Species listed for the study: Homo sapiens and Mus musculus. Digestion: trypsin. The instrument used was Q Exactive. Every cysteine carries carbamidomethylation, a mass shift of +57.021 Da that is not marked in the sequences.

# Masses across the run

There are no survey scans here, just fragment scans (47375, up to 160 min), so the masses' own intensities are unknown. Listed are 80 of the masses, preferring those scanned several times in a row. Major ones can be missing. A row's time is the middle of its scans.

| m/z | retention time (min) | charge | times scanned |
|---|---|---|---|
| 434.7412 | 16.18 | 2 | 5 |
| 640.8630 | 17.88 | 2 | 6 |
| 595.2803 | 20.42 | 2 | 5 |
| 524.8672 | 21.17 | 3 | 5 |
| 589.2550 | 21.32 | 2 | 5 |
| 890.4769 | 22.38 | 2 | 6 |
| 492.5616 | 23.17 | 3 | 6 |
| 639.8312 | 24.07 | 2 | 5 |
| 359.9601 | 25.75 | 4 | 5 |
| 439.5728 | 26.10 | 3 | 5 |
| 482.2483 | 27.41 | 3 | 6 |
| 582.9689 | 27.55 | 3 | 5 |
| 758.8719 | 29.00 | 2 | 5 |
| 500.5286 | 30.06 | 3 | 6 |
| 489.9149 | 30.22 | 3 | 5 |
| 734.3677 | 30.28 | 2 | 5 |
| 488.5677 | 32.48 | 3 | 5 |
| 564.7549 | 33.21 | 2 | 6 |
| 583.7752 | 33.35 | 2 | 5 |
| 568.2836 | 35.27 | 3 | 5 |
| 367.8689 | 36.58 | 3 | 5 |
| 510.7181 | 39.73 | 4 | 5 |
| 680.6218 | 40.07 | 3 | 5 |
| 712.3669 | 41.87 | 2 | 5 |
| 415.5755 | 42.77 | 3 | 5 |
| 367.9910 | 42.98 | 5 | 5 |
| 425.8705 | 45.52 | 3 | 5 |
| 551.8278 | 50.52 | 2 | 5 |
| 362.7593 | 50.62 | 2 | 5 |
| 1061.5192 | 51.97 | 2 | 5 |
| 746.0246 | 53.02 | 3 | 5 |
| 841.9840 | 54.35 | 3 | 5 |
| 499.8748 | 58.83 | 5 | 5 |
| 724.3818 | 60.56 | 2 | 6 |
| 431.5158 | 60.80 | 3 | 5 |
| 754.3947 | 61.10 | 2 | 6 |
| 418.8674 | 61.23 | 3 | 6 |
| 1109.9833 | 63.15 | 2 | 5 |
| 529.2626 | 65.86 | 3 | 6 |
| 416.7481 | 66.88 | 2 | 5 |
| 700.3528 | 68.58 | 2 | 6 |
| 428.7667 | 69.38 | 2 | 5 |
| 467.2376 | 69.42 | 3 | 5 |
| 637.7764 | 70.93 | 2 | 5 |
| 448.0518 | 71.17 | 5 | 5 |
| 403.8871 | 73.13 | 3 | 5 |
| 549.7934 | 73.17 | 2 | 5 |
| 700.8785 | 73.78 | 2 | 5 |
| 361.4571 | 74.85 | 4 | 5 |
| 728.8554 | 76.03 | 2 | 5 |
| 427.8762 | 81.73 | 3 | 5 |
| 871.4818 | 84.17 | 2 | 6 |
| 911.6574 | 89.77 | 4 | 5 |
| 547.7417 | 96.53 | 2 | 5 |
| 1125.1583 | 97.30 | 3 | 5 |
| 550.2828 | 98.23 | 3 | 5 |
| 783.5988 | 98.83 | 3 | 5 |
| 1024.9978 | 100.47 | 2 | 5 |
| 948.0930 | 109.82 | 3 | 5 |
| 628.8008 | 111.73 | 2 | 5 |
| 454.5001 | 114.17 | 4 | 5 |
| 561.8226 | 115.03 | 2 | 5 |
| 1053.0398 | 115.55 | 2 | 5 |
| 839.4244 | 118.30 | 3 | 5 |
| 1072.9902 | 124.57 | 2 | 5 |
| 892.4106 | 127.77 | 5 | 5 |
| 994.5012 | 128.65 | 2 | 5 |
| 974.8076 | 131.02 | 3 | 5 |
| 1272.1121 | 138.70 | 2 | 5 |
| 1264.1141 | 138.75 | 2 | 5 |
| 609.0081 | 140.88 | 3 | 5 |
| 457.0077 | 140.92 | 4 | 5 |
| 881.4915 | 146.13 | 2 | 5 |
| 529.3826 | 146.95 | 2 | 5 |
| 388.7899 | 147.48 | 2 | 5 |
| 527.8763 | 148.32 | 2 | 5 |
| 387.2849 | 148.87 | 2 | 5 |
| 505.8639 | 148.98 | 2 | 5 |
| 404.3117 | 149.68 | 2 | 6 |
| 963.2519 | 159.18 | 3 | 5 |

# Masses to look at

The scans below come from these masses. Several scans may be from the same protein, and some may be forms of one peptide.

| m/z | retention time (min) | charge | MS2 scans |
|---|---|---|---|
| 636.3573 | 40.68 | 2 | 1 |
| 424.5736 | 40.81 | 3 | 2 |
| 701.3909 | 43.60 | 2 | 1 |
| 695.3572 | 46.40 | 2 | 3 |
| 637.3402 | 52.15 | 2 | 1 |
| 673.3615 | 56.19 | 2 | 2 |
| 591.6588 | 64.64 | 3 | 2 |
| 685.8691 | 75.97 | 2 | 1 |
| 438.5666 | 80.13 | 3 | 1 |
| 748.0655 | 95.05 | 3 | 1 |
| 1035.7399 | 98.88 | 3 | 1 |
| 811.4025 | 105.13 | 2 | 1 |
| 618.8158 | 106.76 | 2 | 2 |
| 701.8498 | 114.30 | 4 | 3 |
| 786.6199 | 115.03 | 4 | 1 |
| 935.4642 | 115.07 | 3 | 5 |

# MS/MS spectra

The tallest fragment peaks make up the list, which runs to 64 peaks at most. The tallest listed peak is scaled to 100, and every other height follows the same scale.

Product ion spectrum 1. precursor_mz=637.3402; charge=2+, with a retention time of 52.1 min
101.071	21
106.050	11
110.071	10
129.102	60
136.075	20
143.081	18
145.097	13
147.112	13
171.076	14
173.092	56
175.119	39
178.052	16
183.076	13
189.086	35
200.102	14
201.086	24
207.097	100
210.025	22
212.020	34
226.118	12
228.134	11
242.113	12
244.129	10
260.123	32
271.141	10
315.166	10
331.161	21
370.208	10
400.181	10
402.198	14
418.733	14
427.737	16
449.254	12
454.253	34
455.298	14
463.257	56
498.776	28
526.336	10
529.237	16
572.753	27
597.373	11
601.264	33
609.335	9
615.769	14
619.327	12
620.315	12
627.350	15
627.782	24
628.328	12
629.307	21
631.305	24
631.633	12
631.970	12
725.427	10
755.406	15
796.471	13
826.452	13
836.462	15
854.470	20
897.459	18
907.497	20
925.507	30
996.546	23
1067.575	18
Ion assignments: 106.050 = y1; 207.097 = y2; 201.086 = b2; 400.181 = b4; 627.350 = b6; 755.406 = b8; 854.470 = b9; 427.737 = b9++; 925.507 = b10; 463.257 = b10++; 996.546 = b11; 498.776 = b11++; 1067.575 = b12; 189.086 = y2-H2O; 260.123 = y3-H2O; 331.161 = y4-H2O; 402.198 = y5-H2O; 183.076 = b2-H2O; 609.335 = b6-H2O; 836.462 = b9-H2O; 418.733 = b9-H2O++; 907.497 = b10-H2O; 454.253 = b10-H2O++; 173.092 = a2; 244.129 = a3; 628.328 = precursor-H2O++; 143.081 = internal-AA; 200.102 = internal-AQ; 228.134 = internal-VGA; 271.141 = internal-AAQ; 315.166 = internal-AAAT; 101.071 = imm(Q)
Peptide: EAAQKVGAVAAATS (prob. 0.99)
Source protein: Polyadenylate-binding protein 4 (PABPC4, Q13310, Homo sapiens)

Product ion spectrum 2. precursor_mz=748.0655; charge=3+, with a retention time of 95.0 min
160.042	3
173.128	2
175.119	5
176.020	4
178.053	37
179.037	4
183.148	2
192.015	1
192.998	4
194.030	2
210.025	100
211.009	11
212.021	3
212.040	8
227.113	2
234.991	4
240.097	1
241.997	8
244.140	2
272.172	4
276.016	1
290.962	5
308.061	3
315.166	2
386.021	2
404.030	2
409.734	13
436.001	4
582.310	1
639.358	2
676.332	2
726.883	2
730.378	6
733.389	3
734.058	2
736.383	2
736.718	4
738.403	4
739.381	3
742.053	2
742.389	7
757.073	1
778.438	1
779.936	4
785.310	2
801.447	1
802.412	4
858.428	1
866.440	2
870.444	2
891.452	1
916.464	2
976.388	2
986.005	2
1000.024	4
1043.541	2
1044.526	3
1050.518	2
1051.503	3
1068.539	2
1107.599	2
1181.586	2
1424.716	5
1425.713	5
Ion assignments: 175.119 = y1; 272.172 = y2; 409.734 = y6++; 802.412 = y14++; 866.440 = y15++; 1000.024 = y18++; 244.140 = b2; 639.358 = b6; 870.444 = b9; 1068.539 = b11; 1424.716 = b14; 986.005 = b18++; 916.464 = y7-NH3; 1043.541 = y8-H2O; 1044.526 = y8-NH3; 227.113 = b2-NH3; 582.310 = b12-H2O++; 742.053 = precursor-H2O+++; 742.389 = precursor-NH3+++; 1425.713 = b14 iso1
Peptide: SRGPIQSSGPTIQDYLNRPR (prob. 0.90)
Source protein: Protein FAM133B (FAM133B, Q5BKY9, Homo sapiens)

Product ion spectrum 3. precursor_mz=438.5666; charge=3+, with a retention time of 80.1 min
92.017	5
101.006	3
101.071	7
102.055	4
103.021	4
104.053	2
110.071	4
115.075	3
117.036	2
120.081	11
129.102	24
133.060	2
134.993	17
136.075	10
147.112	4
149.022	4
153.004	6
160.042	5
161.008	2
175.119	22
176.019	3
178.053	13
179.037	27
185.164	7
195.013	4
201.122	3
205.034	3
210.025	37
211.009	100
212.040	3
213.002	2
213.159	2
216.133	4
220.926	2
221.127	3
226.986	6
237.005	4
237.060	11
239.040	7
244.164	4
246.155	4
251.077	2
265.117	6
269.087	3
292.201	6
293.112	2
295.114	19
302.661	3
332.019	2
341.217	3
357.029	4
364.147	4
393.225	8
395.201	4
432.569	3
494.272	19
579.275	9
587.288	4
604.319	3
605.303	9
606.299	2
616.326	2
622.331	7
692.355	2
Ion assignments: 175.119 = y1; 246.155 = y2; 393.225 = y3; 494.272 = y4; 622.331 = y5; 216.133 = b2; 579.275 = b5; 692.355 = b6; 604.319 = y5-H2O; 605.303 = y5-NH3; 302.661 = y5-H2O++; 364.147 = internal-YEA; 101.071 = imm(Q); 102.055 = imm(E); 120.081 = imm(F); 136.075 = imm(Y)
Peptide: SKYEALQTFAR (prob. 0.99)
Source protein: Transcription factor MafG (MAFG, O15525, Homo sapiens) (or a close relative)

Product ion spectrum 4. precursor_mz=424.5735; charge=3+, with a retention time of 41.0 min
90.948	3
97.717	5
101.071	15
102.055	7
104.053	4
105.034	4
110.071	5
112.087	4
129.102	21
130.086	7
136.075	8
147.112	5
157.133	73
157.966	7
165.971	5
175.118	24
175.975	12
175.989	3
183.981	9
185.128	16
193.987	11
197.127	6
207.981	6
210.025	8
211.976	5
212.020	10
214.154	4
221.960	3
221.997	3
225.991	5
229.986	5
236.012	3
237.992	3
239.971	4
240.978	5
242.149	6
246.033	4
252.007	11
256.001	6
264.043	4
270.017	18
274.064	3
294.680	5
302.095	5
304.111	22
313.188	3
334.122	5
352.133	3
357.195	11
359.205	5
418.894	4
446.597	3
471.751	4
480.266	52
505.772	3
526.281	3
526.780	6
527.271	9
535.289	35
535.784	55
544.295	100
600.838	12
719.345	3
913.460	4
Ion assignments: 175.118 = y1; 294.680 = y4++; 359.205 = y5++; 480.266 = y7++; 544.295 = y8++; 600.838 = y9++; 185.128 = b2; 313.188 = b3; 471.751 = y7-NH3++; 535.289 = y8-H2O++; 535.784 = y8-NH3++; 157.133 = a2; 418.894 = precursor-NH3+++; 214.154 = internal-LQ-CO; 242.149 = internal-LQ; 101.071 = imm(Q); 102.055 = imm(E); 112.087 = imm(R-NH3)
Peptide: ALQLEEERKR (prob. 0.99)
Source protein: Ezrin (EZR, P15311, Homo sapiens)

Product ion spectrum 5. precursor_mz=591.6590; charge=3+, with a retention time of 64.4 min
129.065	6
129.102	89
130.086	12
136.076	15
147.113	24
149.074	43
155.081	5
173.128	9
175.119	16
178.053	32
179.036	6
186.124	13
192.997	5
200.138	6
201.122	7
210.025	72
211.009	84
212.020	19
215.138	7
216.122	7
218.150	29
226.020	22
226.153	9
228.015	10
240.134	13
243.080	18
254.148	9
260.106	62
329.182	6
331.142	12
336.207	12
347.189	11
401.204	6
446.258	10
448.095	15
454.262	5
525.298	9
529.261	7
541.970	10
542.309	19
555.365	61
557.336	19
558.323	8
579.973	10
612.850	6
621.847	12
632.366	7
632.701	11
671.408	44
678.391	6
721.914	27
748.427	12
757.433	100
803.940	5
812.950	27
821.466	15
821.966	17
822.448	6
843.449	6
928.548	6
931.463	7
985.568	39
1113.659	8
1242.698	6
Ion assignments: 147.113 = y1; 218.150 = y2; 347.189 = y3; 446.258 = y4; 671.408 = y6; 336.207 = y6++; 928.548 = y9; 985.568 = y10; 1113.659 = y11; 557.336 = y11++; 1242.698 = y12; 621.847 = y12++; 678.391 = y13++; 721.914 = y14++; 757.433 = y15++; 821.466 = y16++; 260.106 = b2; 331.142 = b3; 129.102 = y1-H2O; 130.086 = y1-NH3; 200.138 = y2-H2O; 201.122 = y2-NH3; 329.182 = y3-H2O; 612.850 = y12-H2O++; 748.427 = y15-H2O++; 812.950 = y16-NH3++; 243.080 = b2-NH3; 186.124 = internal-KG; 226.153 = internal-PK; 401.204 = internal-ASIE; 454.262 = internal-PKVE; 821.966 = y16++ iso1
Peptide: MQASIEKGGSLPKVEAK (prob. 0.99)
Source protein: Nucleophosmin (NPM1, P06748, Homo sapiens)

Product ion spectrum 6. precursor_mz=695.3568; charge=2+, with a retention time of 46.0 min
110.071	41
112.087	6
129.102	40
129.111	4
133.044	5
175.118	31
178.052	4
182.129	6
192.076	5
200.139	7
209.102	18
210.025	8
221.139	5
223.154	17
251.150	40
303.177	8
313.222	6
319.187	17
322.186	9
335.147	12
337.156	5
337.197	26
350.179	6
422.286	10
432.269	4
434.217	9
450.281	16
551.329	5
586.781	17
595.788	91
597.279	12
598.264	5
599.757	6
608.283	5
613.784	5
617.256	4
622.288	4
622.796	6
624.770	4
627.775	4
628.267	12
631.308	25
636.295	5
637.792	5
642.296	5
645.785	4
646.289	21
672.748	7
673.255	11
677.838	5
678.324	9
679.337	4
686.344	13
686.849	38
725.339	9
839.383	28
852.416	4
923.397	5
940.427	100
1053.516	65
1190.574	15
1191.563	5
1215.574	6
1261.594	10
Ion assignments: 175.118 = y1; 303.177 = y2; 434.217 = y3; 597.279 = y4; 725.339 = y5; 839.383 = y6; 940.427 = y7; 1053.516 = y8; 1190.574 = y9; 595.788 = y9++; 631.308 = y10++; 200.139 = b2; 337.197 = b3; 450.281 = b4; 551.329 = b5; 923.397 = y7-NH3; 586.781 = y9-H2O++; 622.796 = y10-NH3++; 182.129 = b2-H2O; 319.187 = b3-H2O; 432.269 = b4-H2O; 422.286 = a4; 686.344 = precursor-H2O++; 209.102 = internal-AH; 223.154 = internal-HL-CO; 251.150 = internal-HL; 322.186 = internal-AHL; 110.071 = imm(H); 112.087 = imm(R-NH3)
Peptide: KAHLTNQYMQR (prob. 0.99)
Source protein: Polyadenylate-binding protein 4 (PABPC4, Q13310, Homo sapiens)

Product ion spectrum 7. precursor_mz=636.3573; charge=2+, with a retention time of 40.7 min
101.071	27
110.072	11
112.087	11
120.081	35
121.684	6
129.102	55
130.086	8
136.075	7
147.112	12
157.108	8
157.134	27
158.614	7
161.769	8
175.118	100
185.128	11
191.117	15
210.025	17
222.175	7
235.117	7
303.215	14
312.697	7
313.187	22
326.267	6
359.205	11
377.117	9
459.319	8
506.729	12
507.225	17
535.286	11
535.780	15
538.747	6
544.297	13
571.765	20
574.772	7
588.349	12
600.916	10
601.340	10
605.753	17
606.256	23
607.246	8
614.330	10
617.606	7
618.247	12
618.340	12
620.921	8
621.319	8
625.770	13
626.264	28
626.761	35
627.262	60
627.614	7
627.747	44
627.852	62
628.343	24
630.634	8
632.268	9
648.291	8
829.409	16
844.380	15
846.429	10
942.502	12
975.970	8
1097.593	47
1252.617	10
Same neutral mass as scan 4, at another charge and at about the same time. Shared peaks include that scan's b2, b3, y1, y5++ and y8++.
Ion assignments: 175.118 = y1; 303.215 = y2; 459.319 = y3; 588.349 = y4; 359.205 = y5++; 846.429 = y6; 544.297 = y8++; 185.128 = b2; 313.187 = b3; 1097.593 = b9; 157.108 = y1-H2O; 829.409 = y6-NH3; 942.502 = y7-NH3; 535.286 = y8-H2O++; 535.780 = y8-NH3++; 157.134 = a2; 627.852 = precursor-NH3++; 101.071 = imm(Q); 112.087 = imm(R-NH3)
Peptide: ALQLEEERKR (prob. 0.99)
Source protein: Ezrin (EZR, P15311, Homo sapiens)

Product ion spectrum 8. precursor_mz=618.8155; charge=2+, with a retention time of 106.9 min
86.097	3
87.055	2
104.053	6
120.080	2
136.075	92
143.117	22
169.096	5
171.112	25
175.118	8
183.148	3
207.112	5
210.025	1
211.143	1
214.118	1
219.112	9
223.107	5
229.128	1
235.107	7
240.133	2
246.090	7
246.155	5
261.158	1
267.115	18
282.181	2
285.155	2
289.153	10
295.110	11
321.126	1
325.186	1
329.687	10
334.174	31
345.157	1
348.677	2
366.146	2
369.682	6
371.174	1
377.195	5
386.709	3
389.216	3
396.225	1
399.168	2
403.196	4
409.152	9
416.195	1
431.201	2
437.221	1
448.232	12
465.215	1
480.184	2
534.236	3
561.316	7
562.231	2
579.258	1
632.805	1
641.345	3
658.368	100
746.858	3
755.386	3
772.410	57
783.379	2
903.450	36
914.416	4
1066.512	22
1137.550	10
Ion assignments: 175.118 = y1; 246.155 = y2; 377.195 = y3; 448.232 = y4; 561.316 = y5; 658.368 = y6; 329.687 = y6++; 772.410 = y7; 386.709 = y7++; 903.450 = y8; 1066.512 = y9; 1137.550 = y10; 171.112 = b2; 334.174 = b3; 465.215 = b4; 579.258 = b5; 229.128 = y2-NH3; 431.201 = y4-NH3; 641.345 = y6-NH3; 755.386 = y7-NH3; 562.231 = b5-NH3; 143.117 = a2; 437.221 = a4; 183.148 = internal-PI-CO; 207.112 = internal-AY-CO; 211.143 = internal-PI; 235.107 = internal-AY; 246.090 = internal-MN; 267.115 = internal-YM-CO; 282.181 = internal-PIA; 295.110 = internal-YM; 325.186 = internal-NPI; 366.146 = internal-AYM; 396.225 = internal-NPIA; 409.152 = internal-YMN; 86.097 = imm(L/I); 87.055 = imm(N); 104.053 = imm(M); 136.075 = imm(Y)
Peptide: VAYMNPIAMAR (prob. 0.99)
Source protein: Protein FAM133B (FAM133B, Q5BKY9, Homo sapiens) (or a close relative)

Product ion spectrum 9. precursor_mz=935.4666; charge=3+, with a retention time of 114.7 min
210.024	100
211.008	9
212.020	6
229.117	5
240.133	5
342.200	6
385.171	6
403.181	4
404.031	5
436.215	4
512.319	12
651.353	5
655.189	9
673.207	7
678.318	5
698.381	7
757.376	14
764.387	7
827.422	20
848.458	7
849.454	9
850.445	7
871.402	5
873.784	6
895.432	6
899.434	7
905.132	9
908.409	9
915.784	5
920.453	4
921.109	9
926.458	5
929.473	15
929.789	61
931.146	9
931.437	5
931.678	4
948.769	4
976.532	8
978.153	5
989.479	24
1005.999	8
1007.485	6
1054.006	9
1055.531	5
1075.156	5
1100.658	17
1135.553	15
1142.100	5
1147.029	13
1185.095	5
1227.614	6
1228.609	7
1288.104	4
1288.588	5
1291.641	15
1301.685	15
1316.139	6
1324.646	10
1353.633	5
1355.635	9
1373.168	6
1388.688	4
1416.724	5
Ion assignments: 436.215 = y4; 908.409 = y8; 1007.485 = y9; 1135.553 = y11; 1291.641 = y13; 989.479 = y18++; 1054.006 = y19++; 1147.029 = y21++; 1324.646 = y24++; 512.319 = b4; 698.381 = b6; 827.422 = b7; 757.376 = b12++; 899.434 = b16++; 1005.999 = b18++; 1055.531 = b19++; 1185.095 = b21++; 1228.609 = b22++; 1316.139 = y24-NH3++; 929.473 = precursor-H2O+++; 929.789 = precursor-NH3+++
Peptide: RLLEGEEQRLCEGVGAVNVCVSSSR (prob. 0.99)

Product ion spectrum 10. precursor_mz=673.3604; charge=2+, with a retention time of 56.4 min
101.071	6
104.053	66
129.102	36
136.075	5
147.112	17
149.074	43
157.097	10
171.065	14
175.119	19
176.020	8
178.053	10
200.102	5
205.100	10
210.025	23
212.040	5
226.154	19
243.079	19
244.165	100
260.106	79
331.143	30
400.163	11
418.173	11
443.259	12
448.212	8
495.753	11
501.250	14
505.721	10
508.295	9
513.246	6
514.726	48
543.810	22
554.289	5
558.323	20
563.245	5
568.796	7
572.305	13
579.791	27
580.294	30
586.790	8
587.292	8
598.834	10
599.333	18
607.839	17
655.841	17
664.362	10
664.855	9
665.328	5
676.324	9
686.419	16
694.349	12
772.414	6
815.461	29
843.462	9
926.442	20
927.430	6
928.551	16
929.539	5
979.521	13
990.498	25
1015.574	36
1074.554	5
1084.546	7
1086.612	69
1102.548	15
Compared with scan 5, the neutral mass is about 427.25 Da lighter. The peaks in common include that scan's b2, b3 and y1. Moved by the same mass, divided by the ion's charge: that scan's y6 to 244.165 (y2 here), y10 to 558.323 (y6 here), y11 to 686.419 (y7 here), y12 to 815.461 (y8 here), y14++ to 508.295 (y10++ here).
Ion assignments: 147.112 = y1; 244.165 = y2; 558.323 = y6; 686.419 = y7; 815.461 = y8; 928.551 = y9; 1015.574 = y10; 508.295 = y10++; 1086.612 = y11; 543.810 = y11++; 607.839 = y12++; 260.106 = b2; 331.143 = b3; 418.173 = b4; 1102.548 = b11; 129.102 = y1-H2O; 226.154 = y2-H2O; 598.834 = y12-H2O++; 243.079 = b2-NH3; 400.163 = b4-H2O; 513.246 = b5-H2O; 1084.546 = b11-H2O; 1074.554 = a11; 200.102 = internal-QA; 101.071 = imm(Q); 104.053 = imm(M)
Peptide: MQASIEKGGSLPK (prob. 0.99)
Source protein: Nucleophosmin (NPM1, P06748, Homo sapiens)

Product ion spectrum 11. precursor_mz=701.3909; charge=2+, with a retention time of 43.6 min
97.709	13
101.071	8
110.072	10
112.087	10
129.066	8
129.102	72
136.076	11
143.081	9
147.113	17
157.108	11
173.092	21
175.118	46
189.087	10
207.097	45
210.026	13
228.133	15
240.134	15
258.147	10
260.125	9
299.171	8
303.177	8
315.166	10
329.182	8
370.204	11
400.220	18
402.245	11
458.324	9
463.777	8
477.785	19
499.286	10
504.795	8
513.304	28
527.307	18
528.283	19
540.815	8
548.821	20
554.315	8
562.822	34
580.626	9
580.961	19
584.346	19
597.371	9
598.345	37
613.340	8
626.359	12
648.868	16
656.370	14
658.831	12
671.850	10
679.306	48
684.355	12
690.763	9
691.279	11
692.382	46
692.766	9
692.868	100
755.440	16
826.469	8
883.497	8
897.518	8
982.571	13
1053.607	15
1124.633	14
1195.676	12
Relative to scan 1, the neutral mass is about 128.10 Da heavier. Shared peaks include scan 1's y2. Moved by the same mass: scan 1's b2 to 329.182 (b3 here), b4 to 528.283 (b5 here), b6 to 755.440 (b7 here), b8 to 883.497 (b9 here), b9 to 982.571 (b10 here).
Ion assignments: 207.097 = y2; 258.147 = b2; 329.182 = b3; 400.220 = b4; 528.283 = b5; 656.370 = b6; 755.440 = b7; 883.497 = b9; 982.571 = b10; 1053.607 = b11; 527.307 = b11++; 1124.633 = b12; 562.822 = b12++; 1195.676 = b13; 598.345 = b13++; 648.868 = b14++; 189.087 = y2-H2O; 260.125 = y3-H2O; 240.134 = b2-H2O; 554.315 = b12-NH3++; 692.382 = precursor-H2O++; 692.868 = precursor-NH3++; 129.066 = internal-GA; 143.081 = internal-AA; 173.092 = internal-AT; 228.133 = internal-VGA; 299.171 = internal-GAVA; 315.166 = internal-AAAT; 101.071 = imm(Q)
Peptide: KEAAQKVGAVAAATS (prob. 0.99)
Source protein: Polyadenylate-binding protein 4 (PABPC4, Q13310, Homo sapiens)

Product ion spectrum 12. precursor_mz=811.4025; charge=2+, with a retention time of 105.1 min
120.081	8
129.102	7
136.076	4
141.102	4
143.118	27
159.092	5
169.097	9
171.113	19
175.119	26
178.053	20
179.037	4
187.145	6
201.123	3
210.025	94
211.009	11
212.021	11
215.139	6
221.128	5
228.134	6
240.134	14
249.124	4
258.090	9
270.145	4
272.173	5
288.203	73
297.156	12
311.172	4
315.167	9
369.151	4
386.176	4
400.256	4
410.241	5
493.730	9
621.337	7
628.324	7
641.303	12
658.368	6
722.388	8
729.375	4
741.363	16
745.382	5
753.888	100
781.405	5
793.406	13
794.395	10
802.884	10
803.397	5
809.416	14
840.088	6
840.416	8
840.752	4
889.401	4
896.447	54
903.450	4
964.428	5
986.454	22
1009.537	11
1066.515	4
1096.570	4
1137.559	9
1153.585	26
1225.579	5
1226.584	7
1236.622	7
Compared with scan 8, the neutral mass is about 385.17 Da heavier. Recurring here: that scan's y1, y6, y8, y9 and y10. Moved by the same mass: that scan's b5 to 964.428 (b8 here).
Ion assignments: 175.119 = y1; 658.368 = y6; 903.450 = y8; 1066.515 = y9; 1137.559 = y10; 1236.622 = y11; 753.888 = y13++; 386.176 = b3; 964.428 = b8; 745.382 = y13-NH3++; 369.151 = b3-NH3; 802.884 = precursor-NH3++; 136.076 = imm(Y)
Peptide: DNRVAYMNPIAMAR (prob. 0.99)
Source protein: Protein FAM133B (FAM133B, Q5BKY9, Homo sapiens) (or a close relative)

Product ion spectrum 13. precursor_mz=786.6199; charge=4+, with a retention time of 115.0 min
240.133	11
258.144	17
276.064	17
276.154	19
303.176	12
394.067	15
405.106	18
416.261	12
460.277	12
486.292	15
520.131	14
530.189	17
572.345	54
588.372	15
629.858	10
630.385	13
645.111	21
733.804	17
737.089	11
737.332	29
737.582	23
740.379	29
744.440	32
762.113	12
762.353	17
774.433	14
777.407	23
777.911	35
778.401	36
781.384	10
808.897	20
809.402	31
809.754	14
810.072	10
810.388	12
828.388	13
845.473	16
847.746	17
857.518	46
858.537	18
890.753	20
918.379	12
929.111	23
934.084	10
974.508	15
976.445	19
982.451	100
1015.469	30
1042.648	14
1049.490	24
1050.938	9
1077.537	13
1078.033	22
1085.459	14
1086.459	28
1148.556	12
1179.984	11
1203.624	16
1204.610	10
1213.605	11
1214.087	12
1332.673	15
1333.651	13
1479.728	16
Ion assignments: 276.154 = y2; 460.277 = y4; 588.372 = y5; 774.433 = y7; 845.473 = y8; 974.508 = y9; 1203.624 = y11; 1332.673 = y12; 1479.728 = y13; 740.379 = y13++; 808.897 = y14++; 1077.537 = y19++; 1213.605 = y22++; 809.402 = y22+++; 847.746 = y23+++; 890.753 = y24+++; 929.111 = y25+++; 982.451 = y26+++; 737.089 = y26++++; 1015.469 = y27+++; 1085.459 = b19++; 258.144 = y2-H2O; 1204.610 = y22-H2O++; 405.106 = internal-CDE; 520.131 = internal-CDEN[Deamidated]; 1078.033 = y19++ iso1
Peptide: VVCDEN[Deamidated]GSKGYAFVHFETQEAADKAIEK (prob. 0.85)
Source protein: Polyadenylate-binding protein 4 (PABPC4, Q13310, Homo sapiens)

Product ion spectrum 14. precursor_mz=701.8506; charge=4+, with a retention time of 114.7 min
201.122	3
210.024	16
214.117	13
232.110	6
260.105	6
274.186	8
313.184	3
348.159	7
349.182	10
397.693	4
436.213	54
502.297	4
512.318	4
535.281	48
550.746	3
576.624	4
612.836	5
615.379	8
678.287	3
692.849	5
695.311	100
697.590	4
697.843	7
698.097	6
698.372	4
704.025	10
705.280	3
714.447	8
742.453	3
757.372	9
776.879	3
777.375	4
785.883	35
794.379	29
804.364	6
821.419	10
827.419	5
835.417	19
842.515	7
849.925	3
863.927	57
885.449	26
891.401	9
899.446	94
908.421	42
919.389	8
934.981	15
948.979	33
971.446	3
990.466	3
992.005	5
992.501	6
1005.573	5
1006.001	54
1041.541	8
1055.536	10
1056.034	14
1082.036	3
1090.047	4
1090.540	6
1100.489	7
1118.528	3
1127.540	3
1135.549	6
The same neutral mass as scan 9, in a different charge state and at about the same time. The peaks in common include scan 9's b7, b12++, b16++, b18++, b19++, y4, y8 and y11.
Ion assignments: 349.182 = y3; 436.213 = y4; 535.281 = y5; 695.311 = y6; 348.159 = y6++; 794.379 = y7; 397.693 = y7++; 908.421 = y8; 1135.549 = y11; 1118.528 = y20++; 512.318 = b4; 827.419 = b7; 612.836 = b10++; 692.849 = b11++; 757.372 = b12++; 785.883 = b13++; 835.417 = b14++; 863.927 = b15++; 899.446 = b16++; 948.979 = b17++; 1006.001 = b18++; 1055.536 = b19++; 704.025 = b19+++; 678.287 = y6-NH3; 891.401 = y8-NH3; 990.466 = y9-NH3; 776.879 = b13-H2O++; 777.375 = b13-NH3++; 697.590 = precursor-NH3++++; 214.117 = internal-VN; 232.110 = internal-VC-CO; 260.105 = internal-VC; 313.184 = internal-VNV; 697.843 = precursor-NH3++++ iso1; 698.097 = precursor-NH3++++ iso2; 1056.034 = b19++ iso1
Peptide: RLLEGEEQRLCEGVGAVNVCVSSSR (prob. 0.99)
Probably co-isolated: SDLERQNQEYQVLLDVR [z=3] - 274.186 = y2; 502.297 = y4; 615.379 = y5; 714.447 = y6; 971.446 = b8; 1005.573 = y8; 1100.489 = b9

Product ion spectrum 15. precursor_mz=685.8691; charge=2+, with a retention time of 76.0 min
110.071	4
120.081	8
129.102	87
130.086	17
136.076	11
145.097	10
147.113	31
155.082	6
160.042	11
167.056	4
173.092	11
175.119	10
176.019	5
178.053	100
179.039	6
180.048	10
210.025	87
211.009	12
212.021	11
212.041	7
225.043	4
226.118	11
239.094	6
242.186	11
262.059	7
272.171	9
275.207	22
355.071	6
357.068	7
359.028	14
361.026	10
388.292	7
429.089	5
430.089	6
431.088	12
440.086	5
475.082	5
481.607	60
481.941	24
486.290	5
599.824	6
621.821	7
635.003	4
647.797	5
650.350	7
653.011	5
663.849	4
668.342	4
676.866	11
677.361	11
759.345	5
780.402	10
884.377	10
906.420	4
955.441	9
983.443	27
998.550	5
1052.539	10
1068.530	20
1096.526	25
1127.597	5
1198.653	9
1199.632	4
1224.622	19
Ion assignments: 147.113 = y1; 275.207 = y2; 388.292 = y3; 1127.597 = y9; 1198.653 = y10; 599.824 = y10++; 173.092 = b2; 884.377 = b8; 983.443 = b9; 1096.526 = b10; 1224.622 = b11; 129.102 = y1-H2O; 130.086 = y1-NH3; 155.082 = b2-H2O; 226.118 = b3-H2O; 145.097 = a2; 1068.530 = a10; 676.866 = precursor-H2O++; 677.361 = precursor-NH3++; 120.081 = imm(F)
Peptide: TAAENEFVVLKK and a sodium ion in place of a proton (+21.982 Da), position not fixed by the fragments (prob. 0.90)
Source protein: Keratin, type II cytoskeletal 79 (KRT79, Q5XKE5, Homo sapiens) (or a close relative), a common contaminant

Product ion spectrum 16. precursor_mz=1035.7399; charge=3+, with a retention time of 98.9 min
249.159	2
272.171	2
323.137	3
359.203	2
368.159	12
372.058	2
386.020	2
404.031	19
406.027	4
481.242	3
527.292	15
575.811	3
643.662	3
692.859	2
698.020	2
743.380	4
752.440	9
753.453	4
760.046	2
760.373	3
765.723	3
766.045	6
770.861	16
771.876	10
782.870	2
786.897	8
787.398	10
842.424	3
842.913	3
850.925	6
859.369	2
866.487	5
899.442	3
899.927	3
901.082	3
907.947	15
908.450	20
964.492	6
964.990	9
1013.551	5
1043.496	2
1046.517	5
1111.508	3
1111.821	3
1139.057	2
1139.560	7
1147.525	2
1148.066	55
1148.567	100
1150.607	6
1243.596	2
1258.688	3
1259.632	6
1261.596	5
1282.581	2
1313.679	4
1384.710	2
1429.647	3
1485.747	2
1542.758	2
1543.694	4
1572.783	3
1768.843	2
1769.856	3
Ion assignments: -
Peptide: none found

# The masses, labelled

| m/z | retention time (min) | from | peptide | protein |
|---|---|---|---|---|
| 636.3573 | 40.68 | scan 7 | ALQLEEERKR | EZR |
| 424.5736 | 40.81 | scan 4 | ALQLEEERKR | EZR |
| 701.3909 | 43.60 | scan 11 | KEAAQKVGAVAAATS | PABPC4 |
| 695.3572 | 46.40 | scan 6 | KAHLTNQYMQR | PABPC4 |
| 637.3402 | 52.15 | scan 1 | EAAQKVGAVAAATS | PABPC4 |
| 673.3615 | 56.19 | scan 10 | MQASIEKGGSLPK | NPM1 |
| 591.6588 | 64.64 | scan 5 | MQASIEKGGSLPKVEAK | NPM1 |
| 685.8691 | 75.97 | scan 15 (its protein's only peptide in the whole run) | TAAENEFVVLKK with a sodium ion in place of a proton (+21.982 Da); the site is not settled | KRT79 of Homo sapiens (or a close relative), a contaminant (rests on one peptide) |
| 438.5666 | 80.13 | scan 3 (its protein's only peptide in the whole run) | SKYEALQTFAR | MAFG (or a close relative) (rests on one peptide) |
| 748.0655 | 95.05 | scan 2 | SRGPIQSSGPTIQDYLNRPR | FAM133B |
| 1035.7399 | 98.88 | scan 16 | not assigned | - |
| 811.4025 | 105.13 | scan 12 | DNRVAYMNPIAMAR | FAM133B (or a close relative) |
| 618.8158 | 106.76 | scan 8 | VAYMNPIAMAR | FAM133B (or a close relative) |
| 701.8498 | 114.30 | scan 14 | RLLEGEEQRLCEGVGAVNVCVSSSR | - |
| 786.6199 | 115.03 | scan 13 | VVCDEN[Deamidated]GSKGYAFVHFETQEAADKAIEK | PABPC4 |
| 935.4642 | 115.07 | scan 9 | RLLEGEEQRLCEGVGAVNVCVSSSR | - |

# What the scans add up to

- Scans 1, 6, 11 and 13: 4 peptides of Polyadenylate-binding protein 4 (PABPC4, Q13310, Homo sapiens). These scans cover residues 130-157, 375-385 and 630-644 of its 644 residues.
- Scans 2, 8 and 12: 3 peptides of Protein FAM133B (FAM133B, Q5BKY9, Homo sapiens). These scans cover residues 5-38 of its 247 residues. 2 of the peptides could also come from a close relative.
- Scans 5 and 10: 2 peptides of Nucleophosmin (NPM1, P06748, Homo sapiens). These scans cover residues 251-267 of its 294 residues.